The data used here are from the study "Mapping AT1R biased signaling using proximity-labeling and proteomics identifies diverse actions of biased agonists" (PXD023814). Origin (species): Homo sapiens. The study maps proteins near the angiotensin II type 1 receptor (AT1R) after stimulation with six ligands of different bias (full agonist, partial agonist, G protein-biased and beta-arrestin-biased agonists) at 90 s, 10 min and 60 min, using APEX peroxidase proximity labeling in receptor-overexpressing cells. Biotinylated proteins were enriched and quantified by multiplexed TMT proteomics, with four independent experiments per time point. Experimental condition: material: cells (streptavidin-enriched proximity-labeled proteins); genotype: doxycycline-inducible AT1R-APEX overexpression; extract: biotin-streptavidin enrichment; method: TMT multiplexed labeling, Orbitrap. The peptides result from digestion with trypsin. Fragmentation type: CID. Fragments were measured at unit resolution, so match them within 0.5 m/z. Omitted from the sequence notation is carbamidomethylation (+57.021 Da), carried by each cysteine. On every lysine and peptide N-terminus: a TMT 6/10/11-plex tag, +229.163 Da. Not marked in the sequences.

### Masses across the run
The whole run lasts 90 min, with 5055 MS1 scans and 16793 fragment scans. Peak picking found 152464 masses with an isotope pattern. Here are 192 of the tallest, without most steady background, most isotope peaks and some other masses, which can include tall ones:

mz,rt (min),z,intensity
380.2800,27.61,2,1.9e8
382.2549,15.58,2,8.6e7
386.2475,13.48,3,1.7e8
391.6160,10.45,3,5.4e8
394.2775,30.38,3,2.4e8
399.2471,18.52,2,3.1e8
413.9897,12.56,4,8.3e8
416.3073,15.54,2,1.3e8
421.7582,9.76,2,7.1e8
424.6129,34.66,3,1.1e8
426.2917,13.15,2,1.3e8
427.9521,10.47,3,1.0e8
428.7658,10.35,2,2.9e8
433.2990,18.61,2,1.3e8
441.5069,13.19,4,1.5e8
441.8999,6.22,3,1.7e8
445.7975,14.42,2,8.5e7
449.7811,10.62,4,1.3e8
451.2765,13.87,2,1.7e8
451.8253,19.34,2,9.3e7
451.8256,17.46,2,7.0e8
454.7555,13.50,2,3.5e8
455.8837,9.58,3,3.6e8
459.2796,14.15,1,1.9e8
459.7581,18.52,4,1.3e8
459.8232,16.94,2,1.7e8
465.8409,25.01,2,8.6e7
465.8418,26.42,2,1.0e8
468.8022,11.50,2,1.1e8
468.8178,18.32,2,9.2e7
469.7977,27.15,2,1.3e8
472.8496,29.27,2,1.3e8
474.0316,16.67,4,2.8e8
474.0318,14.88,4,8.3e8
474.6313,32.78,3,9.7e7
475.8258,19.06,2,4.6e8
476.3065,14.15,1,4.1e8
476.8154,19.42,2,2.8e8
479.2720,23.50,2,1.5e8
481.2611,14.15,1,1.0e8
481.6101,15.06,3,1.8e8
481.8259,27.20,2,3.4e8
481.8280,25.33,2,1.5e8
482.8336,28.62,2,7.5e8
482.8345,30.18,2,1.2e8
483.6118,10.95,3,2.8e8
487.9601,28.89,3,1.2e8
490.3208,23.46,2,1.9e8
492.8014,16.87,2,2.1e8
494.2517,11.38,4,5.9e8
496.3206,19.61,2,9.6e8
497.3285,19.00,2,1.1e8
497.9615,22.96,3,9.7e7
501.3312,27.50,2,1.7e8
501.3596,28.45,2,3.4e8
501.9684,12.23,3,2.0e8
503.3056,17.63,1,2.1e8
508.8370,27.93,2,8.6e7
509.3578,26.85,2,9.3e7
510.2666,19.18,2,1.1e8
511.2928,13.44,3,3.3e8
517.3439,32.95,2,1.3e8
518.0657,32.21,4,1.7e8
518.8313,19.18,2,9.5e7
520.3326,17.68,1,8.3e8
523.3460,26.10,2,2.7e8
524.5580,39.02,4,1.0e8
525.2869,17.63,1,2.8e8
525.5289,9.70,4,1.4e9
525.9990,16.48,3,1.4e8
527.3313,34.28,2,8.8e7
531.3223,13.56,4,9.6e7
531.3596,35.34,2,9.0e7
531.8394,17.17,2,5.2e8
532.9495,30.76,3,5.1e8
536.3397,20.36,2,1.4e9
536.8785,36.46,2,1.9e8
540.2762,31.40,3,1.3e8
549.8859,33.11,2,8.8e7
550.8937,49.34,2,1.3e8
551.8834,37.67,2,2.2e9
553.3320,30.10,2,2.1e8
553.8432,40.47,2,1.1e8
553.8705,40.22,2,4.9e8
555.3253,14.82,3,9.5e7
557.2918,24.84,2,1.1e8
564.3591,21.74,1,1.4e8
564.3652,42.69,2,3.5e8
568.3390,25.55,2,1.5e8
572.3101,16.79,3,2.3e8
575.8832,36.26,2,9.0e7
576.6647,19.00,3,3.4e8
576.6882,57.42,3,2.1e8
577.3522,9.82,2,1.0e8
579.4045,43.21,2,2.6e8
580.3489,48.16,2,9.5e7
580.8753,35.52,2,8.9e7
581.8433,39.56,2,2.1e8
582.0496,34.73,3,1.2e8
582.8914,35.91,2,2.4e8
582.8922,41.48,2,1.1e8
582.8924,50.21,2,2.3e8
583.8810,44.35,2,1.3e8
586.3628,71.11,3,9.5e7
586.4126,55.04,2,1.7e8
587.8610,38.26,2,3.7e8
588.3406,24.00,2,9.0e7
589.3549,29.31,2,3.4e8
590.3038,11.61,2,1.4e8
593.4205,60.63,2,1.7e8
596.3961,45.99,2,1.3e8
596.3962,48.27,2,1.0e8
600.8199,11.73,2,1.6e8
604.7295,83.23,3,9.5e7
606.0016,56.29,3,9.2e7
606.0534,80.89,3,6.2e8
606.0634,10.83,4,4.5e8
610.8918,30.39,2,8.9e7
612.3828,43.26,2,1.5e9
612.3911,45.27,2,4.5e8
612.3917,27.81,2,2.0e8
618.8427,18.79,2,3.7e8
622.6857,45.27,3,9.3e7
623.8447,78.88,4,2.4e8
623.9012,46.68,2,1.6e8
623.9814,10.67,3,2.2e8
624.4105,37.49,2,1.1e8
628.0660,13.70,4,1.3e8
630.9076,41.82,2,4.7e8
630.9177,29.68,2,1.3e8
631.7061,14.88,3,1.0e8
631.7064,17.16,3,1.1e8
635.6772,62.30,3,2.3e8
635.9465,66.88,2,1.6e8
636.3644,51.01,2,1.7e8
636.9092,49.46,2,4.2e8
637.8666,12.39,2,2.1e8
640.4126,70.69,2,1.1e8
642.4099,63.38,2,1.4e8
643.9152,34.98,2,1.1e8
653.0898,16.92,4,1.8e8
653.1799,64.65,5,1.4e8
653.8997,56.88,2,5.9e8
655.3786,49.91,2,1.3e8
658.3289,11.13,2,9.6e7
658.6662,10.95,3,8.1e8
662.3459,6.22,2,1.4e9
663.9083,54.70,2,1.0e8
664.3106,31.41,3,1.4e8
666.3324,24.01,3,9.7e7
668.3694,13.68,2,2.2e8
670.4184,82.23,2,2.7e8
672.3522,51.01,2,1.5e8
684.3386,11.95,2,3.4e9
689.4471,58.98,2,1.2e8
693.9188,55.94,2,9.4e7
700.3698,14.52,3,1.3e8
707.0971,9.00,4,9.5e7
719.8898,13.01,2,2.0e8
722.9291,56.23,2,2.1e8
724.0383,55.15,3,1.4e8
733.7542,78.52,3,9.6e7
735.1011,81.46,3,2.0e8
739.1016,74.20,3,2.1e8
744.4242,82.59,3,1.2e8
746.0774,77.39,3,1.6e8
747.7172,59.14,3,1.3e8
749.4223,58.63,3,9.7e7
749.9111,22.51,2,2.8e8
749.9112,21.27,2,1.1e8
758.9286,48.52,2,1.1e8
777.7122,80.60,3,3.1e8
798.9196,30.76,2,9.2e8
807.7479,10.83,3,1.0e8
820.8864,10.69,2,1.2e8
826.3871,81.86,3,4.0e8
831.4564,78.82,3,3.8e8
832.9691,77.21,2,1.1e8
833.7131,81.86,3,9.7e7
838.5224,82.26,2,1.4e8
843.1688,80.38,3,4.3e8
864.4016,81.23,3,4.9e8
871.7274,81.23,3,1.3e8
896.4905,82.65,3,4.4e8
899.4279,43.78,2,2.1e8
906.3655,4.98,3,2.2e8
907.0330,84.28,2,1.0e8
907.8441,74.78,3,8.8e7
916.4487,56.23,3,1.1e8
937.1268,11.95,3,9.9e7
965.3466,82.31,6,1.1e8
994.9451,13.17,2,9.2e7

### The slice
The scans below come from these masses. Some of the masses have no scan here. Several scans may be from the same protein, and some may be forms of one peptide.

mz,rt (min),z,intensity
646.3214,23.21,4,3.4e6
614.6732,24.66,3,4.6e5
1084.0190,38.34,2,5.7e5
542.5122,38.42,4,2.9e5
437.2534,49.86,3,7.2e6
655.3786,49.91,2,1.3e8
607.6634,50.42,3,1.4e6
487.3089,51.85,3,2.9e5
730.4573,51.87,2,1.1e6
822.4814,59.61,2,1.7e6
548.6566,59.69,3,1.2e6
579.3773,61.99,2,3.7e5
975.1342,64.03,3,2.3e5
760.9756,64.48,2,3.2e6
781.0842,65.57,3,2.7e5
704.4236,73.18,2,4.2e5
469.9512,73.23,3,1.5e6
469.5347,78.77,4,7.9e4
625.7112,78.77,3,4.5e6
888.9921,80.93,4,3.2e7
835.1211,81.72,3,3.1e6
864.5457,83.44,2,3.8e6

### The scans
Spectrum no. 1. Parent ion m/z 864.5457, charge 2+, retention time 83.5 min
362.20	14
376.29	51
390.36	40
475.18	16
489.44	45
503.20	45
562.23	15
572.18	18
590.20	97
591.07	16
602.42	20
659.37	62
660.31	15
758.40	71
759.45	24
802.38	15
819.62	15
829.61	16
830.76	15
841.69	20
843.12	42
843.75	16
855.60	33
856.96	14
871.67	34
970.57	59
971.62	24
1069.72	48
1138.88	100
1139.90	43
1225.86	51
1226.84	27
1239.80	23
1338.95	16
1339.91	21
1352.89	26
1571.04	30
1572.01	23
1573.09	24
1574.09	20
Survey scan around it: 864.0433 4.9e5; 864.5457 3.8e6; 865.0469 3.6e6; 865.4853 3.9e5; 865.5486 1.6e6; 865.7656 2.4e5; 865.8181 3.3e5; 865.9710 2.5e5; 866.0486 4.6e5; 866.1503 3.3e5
Possible sequences:
1) CLSPAVIVGLLK [99%]
Explained peaks:
376.29 y1
489.44 y2
602.42 y3
659.37 y4
871.67 y6
1138.88 y9
1225.86 y10
1338.95 y11
390.36 b1
503.20 b2
590.20 b3
758.40 b5
1069.72 b8
1239.80 b10
1352.89 b11
572.18 b3-18
362.20 a1
475.18 a2
562.23 a3
829.61 a6
970.57 b7 or y7
855.60 precursor-18^2
591.07 b3 isotope
660.31 y4 isotope
759.45 b5 isotope
1139.90 y9 isotope
1226.84 y10 isotope

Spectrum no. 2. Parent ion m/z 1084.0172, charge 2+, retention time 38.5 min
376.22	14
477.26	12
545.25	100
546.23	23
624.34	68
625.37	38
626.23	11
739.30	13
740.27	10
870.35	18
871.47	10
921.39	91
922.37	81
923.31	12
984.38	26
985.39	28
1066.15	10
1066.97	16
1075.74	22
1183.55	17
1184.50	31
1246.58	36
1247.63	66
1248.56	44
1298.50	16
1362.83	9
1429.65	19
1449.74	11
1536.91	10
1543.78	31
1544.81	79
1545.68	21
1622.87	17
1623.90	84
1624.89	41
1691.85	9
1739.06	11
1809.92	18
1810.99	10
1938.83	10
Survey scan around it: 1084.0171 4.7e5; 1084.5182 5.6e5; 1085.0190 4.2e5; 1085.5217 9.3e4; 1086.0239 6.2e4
Possible sequences:
1) EADSSSDYVNMDFTK [99%]
Explained peaks:
376.22 y1
477.26 y2
624.34 y3
739.30 y4
870.35 y5
984.38 y6
1246.58 y8
1622.87 y12
545.25 b3
921.39 b7
1183.55 b9
1543.78 b12
1075.74 precursor-17^2
546.23 b3 isotope
871.47 y5 isotope

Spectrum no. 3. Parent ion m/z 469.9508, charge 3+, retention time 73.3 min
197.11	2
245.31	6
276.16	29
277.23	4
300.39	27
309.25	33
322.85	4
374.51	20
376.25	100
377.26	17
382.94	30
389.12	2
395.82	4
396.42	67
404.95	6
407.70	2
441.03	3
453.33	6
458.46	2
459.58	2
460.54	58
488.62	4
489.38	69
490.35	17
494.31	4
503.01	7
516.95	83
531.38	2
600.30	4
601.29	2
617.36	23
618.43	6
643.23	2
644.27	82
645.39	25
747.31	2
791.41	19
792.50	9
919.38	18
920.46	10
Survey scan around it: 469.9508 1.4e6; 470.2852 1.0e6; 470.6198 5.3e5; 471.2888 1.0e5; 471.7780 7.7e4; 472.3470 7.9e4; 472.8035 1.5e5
Possible sequences:
1) DWIFQLK [99%]
Explained peaks:
376.25 y1
489.38 y2
245.31 y2^2
617.36 y3
309.25 y3^2
382.94 y4^2
531.38 b2
644.27 b3
791.41 b4
396.42 b4^2
919.38 b5
460.54 b5^2
516.95 b6^2
600.30 y3-17
377.26 y1 isotope
490.35 y2 isotope
601.29 y3-17 isotope
618.43 y3 isotope
645.39 b3 isotope
792.50 b4 isotope
920.46 b5 isotope

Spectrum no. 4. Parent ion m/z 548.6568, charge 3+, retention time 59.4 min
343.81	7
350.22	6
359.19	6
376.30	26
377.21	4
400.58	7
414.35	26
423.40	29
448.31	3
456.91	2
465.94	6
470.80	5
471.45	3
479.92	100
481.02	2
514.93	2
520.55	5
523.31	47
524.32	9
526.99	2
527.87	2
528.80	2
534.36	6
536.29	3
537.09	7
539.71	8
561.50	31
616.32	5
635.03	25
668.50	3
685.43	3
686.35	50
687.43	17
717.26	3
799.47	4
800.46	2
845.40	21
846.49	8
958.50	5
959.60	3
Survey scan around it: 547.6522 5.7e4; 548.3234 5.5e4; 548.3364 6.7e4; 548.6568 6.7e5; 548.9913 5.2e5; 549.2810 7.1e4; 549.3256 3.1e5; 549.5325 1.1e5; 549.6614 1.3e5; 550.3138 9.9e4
Possible sequences:
1) AFPATQIYFK [99%]
Explained peaks:
376.30 y1
523.31 y2
686.35 y3
799.47 y4
514.93 y6^2
448.31 b2
616.32 b4
845.40 b6
423.40 b6^2
958.50 b7
479.92 b7^2
561.50 b8^2
635.03 b9^2
414.35 b6-18^2
377.21 y1 isotope
524.32 y2 isotope
687.43 y3 isotope
800.46 y4 isotope
846.49 b6 isotope
959.60 b7 isotope

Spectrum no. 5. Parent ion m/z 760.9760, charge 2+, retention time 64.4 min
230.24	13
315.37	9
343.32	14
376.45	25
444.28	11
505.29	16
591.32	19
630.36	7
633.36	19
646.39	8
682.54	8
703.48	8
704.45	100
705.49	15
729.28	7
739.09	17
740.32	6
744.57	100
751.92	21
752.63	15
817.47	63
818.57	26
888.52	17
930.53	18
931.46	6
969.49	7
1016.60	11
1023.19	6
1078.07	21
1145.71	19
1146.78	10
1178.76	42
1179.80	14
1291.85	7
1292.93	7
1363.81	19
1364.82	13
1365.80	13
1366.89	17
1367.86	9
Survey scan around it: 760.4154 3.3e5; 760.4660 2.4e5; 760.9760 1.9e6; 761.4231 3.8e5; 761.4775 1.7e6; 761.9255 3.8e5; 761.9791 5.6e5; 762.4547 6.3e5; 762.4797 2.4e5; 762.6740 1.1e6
Possible sequences:
1) ITFLIAQEK [99%]
Explained peaks:
376.45 y1
505.29 y2
633.36 y3
704.45 y4
817.47 y5
930.53 y6
1178.76 y8
343.32 b1
444.28 b2
591.32 b3
888.52 b6
1016.60 b7
1145.71 b8
315.37 a1
751.92 precursor-18^2
705.49 y4 isotope
818.57 y5 isotope
931.46 y6 isotope
1146.78 b8 isotope
1179.80 y8 isotope

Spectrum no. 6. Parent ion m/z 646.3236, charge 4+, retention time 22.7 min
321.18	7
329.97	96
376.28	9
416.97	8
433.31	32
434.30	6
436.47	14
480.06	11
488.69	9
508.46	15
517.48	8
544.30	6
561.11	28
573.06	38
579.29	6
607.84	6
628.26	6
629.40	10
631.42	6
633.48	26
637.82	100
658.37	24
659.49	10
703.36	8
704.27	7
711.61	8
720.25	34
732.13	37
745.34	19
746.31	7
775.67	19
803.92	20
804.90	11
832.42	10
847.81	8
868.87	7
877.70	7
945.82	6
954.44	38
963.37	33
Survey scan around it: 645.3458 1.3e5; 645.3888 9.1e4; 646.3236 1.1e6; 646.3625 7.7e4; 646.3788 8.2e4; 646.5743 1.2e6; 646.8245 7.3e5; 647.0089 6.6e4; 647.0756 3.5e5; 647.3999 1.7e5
Possible sequences:
1) LSSEVSGSGSGNFGEEGNPQGK [99%]
Explained peaks:
376.28 y1
433.31 y2
658.37 y4
329.97 y4^2
573.06 y9^2
703.36 y11^2
732.13 y12^2
775.67 y13^2
847.81 y15^2
745.34 b5
832.42 b6
488.69 b8^2
720.25 b13^2
963.37 b18^2
628.26 b4-18
517.48 b9^2 or b3
803.92 y14^2 or b15-18^2
434.30 y2 isotope
659.49 y4 isotope
746.31 b5 isotope

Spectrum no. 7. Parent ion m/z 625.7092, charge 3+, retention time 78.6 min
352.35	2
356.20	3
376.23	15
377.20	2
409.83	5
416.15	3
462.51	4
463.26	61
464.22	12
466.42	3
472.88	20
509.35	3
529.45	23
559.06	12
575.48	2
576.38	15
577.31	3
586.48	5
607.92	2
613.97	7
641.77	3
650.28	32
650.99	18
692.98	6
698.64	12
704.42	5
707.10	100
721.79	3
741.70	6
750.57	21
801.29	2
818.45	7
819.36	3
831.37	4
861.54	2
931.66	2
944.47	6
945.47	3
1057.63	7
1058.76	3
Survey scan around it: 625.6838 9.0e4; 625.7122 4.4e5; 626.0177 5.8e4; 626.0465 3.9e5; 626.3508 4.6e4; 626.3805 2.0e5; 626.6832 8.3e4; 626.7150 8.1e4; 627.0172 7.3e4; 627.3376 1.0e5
Possible sequences:
1) TPFQQIINQISK [99%]
Explained peaks:
376.23 y1
463.26 y2
576.38 y3
704.42 y4
818.45 y5
409.83 y5^2
931.66 y6
466.42 y6^2
650.99 y9^2
831.37 b5
944.47 b6
472.88 b6^2
1057.63 b7
529.45 b7^2
586.48 b8^2
650.28 b9^2
707.10 b10^2
750.57 b11^2
377.20 y1 isotope
464.22 y2 isotope
819.36 y5 isotope
945.47 b6 isotope
1058.76 b7 isotope

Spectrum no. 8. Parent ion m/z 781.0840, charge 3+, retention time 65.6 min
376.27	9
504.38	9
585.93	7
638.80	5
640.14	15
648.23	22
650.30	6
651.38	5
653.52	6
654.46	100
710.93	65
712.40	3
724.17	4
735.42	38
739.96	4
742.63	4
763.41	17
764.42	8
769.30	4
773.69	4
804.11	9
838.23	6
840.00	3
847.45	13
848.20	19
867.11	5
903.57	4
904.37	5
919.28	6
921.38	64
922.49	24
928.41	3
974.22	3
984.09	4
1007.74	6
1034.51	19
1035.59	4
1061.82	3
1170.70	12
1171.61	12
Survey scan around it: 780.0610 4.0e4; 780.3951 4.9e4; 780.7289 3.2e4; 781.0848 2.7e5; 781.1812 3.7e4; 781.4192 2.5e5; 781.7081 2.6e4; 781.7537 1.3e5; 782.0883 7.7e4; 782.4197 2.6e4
Possible sequences:
1) YQEIPFYHIWSGSQK [99%]
Explained peaks:
376.27 y1
504.38 y2
648.23 y4
735.42 y5
921.38 y6
1034.51 y7
650.30 b3
763.41 b4
1170.70 b7
585.93 b7^2
654.46 b8^2
710.93 b9^2
804.11 b10^2
847.45 b11^2
903.57 y6-18
904.37 y6-17
867.11 b12-18^2
764.42 b4 isotope
922.49 y6 isotope
1035.59 y7 isotope

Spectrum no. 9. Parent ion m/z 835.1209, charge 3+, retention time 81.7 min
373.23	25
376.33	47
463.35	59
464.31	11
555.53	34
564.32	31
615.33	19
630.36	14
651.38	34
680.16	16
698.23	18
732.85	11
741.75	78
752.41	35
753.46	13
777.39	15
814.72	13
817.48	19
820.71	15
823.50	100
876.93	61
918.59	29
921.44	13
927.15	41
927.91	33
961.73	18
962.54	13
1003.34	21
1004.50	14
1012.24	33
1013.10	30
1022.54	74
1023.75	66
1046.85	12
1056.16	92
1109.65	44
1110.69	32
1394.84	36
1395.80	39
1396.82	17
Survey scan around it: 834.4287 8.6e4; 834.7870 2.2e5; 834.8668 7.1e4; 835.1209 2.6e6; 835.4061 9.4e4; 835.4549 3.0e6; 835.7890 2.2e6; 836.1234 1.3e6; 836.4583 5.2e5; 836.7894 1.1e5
Possible sequences:
1) SVDVFGSTPFQPFLTSTSK [99%]
Explained peaks:
376.33 y1
463.35 y2
564.32 y3
651.38 y4
752.41 y5
1109.65 y8
555.53 y8^2
741.75 y11^2
630.36 b4
777.39 b5
921.44 b7
1022.54 b8
1394.84 b11
698.23 b11^2
876.93 b14^2
927.15 b15^2
961.73 b16-18^2
1012.24 b17-18^2
464.31 y2 isotope
753.46 y5 isotope
1110.69 y8 isotope
1395.80 b11 isotope

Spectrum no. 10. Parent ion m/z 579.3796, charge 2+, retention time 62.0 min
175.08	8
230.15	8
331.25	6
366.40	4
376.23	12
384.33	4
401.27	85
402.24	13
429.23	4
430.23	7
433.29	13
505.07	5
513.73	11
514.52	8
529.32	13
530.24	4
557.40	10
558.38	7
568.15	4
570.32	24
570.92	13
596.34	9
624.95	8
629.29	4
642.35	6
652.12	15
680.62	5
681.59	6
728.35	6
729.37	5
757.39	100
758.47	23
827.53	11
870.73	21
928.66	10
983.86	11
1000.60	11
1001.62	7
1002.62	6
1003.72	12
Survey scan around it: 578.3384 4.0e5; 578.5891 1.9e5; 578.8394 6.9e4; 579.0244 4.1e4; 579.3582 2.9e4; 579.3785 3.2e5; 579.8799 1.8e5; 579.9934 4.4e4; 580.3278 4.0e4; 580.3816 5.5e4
Possible sequences:
1) TVVLDLLR [90%]
Explained peaks:
175.08 y1
401.27 y3
629.29 y5
728.35 y6
827.53 y7
331.25 b1
430.23 b2
529.32 b3
642.35 b4
757.39 b5
384.33 y3-17
570.32 precursor-18^2
530.24 b3 isotope
758.47 b5 isotope

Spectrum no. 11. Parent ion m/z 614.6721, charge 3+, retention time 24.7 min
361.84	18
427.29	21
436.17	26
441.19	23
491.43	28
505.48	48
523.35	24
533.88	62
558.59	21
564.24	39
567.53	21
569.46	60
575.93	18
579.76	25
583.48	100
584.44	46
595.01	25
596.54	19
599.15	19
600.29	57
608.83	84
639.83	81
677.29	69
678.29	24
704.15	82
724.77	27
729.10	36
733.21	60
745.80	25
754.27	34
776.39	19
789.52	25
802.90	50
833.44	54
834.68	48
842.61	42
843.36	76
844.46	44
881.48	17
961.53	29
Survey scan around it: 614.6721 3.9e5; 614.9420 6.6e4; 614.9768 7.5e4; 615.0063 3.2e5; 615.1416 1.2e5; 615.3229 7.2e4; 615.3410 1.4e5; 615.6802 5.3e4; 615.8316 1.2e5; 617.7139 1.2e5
Possible sequences:
1) RPGPLMQGVLQTCR [99%]
Explained peaks:
436.17 y3
564.24 y4
677.29 y5
776.39 y6
833.44 y7
961.53 y8
729.10 y13^2
881.48 b6
441.19 b6^2
505.48 b7^2
533.88 b8^2
583.48 b9^2
639.83 b10^2
704.15 b11^2
754.27 b12^2
523.35 b3-17
608.83 precursor-18^3
678.29 y5 isotope

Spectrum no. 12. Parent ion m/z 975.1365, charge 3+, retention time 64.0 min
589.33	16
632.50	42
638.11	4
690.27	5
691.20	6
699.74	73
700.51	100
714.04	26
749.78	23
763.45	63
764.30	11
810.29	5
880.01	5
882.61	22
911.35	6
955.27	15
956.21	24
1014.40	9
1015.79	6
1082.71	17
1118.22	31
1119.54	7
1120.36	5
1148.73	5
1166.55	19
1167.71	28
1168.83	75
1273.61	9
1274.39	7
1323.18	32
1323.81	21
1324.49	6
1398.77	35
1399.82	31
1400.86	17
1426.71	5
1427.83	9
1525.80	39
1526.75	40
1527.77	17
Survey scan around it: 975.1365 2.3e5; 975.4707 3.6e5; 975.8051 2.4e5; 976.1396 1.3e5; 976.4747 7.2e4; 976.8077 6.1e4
Possible sequences:
1) AFDEDEDDPYVPMRPGVATPLVSSS [90%]
Explained peaks:
589.33 y6
690.27 y7
1014.40 y11
1398.77 y14
699.74 y14^2
749.78 y15^2
1166.55 b8
632.50 b9^2
1426.71 b10
714.04 b10^2
1525.80 b11
763.45 b11^2
955.27 b14^2
1399.82 y14 isotope
1526.75 b11 isotope

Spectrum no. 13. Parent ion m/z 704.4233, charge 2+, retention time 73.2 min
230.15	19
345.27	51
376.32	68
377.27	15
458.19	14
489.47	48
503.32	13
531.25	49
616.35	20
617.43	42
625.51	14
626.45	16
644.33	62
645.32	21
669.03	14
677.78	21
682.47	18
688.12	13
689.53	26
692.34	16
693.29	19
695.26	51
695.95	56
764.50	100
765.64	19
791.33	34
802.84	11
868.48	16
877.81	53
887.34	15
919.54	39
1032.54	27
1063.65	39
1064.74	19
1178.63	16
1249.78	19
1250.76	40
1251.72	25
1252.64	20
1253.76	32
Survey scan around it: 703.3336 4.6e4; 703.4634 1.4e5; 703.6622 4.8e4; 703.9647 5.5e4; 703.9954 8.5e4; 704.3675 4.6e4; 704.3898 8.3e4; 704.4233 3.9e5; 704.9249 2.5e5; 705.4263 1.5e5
The same neutral mass as scan 3, in a different charge state and at about the same time. Recurring here: scan 3's b2, b3, b4, b5, y1, y2 and y3.
Possible sequences:
1) DWIFQLK [99%]
Explained peaks:
376.32 y1
489.47 y2
617.43 y3
764.50 y4
1063.65 y6
345.27 b1
531.25 b2
644.33 b3
791.33 b4
919.54 b5
1032.54 b6
626.45 b3-18
503.32 a2
616.35 a3
695.26 precursor-18^2
377.27 y1 isotope
645.32 b3 isotope
765.64 y4 isotope
1064.74 y6 isotope

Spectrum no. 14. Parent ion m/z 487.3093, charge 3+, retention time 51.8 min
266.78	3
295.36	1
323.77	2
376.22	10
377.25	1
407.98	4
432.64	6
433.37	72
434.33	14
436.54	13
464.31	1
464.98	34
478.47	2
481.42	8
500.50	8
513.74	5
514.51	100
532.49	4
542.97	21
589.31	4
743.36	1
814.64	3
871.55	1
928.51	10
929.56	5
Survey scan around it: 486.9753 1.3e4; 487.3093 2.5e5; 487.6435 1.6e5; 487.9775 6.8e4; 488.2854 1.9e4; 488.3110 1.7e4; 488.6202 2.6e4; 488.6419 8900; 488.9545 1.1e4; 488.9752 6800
Possible sequences:
1) LVMLGAGGVGK [99%]
Explained peaks:
376.22 y1
433.37 y2
532.49 y3
266.78 y3^2
589.31 y4
323.77 y5^2
743.36 b5
814.64 b6
407.98 b6^2
871.55 b7
436.54 b7^2
928.51 b8
464.98 b8^2
514.51 b9^2
542.97 b10^2
481.42 precursor-18^3
377.25 y1 isotope
434.33 y2 isotope
929.56 b8 isotope

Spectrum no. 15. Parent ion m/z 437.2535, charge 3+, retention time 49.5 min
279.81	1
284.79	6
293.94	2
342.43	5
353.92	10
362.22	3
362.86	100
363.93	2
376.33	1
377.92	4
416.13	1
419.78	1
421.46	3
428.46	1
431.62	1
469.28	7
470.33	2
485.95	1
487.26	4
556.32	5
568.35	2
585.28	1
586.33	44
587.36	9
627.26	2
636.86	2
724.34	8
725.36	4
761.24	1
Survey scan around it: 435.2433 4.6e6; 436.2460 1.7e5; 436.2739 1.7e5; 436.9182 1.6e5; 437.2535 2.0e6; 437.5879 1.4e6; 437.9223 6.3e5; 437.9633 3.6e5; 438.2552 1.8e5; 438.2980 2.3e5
Possible sequences:
1) AVSVPASFFR [99%]
Explained peaks:
556.32 y4
627.26 y5
724.34 y6
362.86 y6^2
487.26 b3
586.33 b4
342.43 b5^2
377.92 b6^2
421.46 b7^2
353.92 y6-18^2
587.36 b4 isotope
725.36 y6 isotope

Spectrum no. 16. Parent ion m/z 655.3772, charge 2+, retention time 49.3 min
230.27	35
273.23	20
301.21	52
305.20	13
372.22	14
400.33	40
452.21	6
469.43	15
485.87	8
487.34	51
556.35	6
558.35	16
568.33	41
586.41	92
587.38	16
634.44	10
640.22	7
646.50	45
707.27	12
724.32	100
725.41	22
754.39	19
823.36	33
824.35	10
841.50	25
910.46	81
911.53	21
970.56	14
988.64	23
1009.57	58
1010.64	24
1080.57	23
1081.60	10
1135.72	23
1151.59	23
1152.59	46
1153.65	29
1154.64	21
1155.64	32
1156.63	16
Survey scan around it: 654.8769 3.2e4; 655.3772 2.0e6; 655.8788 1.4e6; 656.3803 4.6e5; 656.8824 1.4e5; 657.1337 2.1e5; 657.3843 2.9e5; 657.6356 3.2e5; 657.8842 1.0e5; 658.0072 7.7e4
Same neutral mass as scan 15, at another charge and at about the same time. The peaks in common include scan 15's b3, b4, y4 and y6.
Possible sequences:
1) AVSVPASFFR [99%]
Explained peaks:
556.35 y4
724.32 y6
823.36 y7
910.46 y8
1009.57 y9
301.21 b1
400.33 b2
487.34 b3
586.41 b4
754.39 b6
841.50 b7
988.64 b8
1135.72 b9
452.21 y3-17
707.27 y6-17
568.33 b4-18
970.56 b8-18
273.23 a1
372.22 a2
558.35 a4
305.20 y2-17 or y5-18^2
469.43 b3-18 or y3
646.50 precursor-18^2
587.38 b4 isotope
725.41 y6 isotope
824.35 y7 isotope
911.53 y8 isotope
1010.64 y9 isotope

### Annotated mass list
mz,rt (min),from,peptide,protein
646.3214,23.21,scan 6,LSSEVSGSGSGNFGEEGNPQGK,IRS4
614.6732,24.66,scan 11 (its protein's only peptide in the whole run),RPGPLMQGVLQTCR,PLEKHH3 (rests on one peptide)
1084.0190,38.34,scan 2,EADSSSDYVNMDFTK,IRS4
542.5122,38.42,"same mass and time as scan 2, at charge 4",EADSSSDYVNMDFTK,IRS4
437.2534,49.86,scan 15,AVSVPASFFR,IRS4
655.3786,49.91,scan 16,AVSVPASFFR,IRS4
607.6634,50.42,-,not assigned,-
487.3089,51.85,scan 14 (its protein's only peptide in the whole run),LVMLGAGGVGK,RIT1 (rests on one peptide)
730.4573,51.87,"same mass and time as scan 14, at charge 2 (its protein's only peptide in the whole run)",LVMLGAGGVGK,RIT1 (rests on one peptide)
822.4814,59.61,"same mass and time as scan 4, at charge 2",AFPATQIYFK,UNC5B
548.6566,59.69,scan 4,AFPATQIYFK,UNC5B
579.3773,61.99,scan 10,TVVLDLLR,ACACB
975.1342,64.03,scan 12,AFDEDEDDPYVPMRPGVATPLVSSS,IRS4
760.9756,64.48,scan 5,ITFLIAQEK,ACACB
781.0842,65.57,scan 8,YQEIPFYHIWSGSQK,UNC5B
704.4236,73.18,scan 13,DWIFQLK,UNC5B
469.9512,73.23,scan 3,DWIFQLK,UNC5B
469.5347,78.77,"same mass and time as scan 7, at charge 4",TPFQQIINQISK,TTK
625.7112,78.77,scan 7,TPFQQIINQISK,TTK
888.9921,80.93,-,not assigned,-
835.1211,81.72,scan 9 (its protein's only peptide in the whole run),SVDVFGSTPFQPFLTSTSK,BMP2K (rests on one peptide)
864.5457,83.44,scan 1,CLSPAVIVGLLK,PHGDH

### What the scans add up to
- Scans 2, 6, 12, 15 and 16: 4 peptides of Insulin receptor substrate 4 (IRS4, O14654). These scans cover residues 425-434, 456-477, 691-715 and 914-928 of its 1257 residues.
- Scans 3, 4, 8 and 13: 3 peptides of Netrin receptor UNC5B (UNC5B, Q8IZJ1). These scans cover residues 71-80, 632-638 and 774-788 of its 945 residues.
- Scans 5 and 10: 2 peptides of Acetyl-CoA carboxylase 2 (ACACB, O00763). These scans cover residues 1128-1135 and 1461-1469 of its 2458 residues.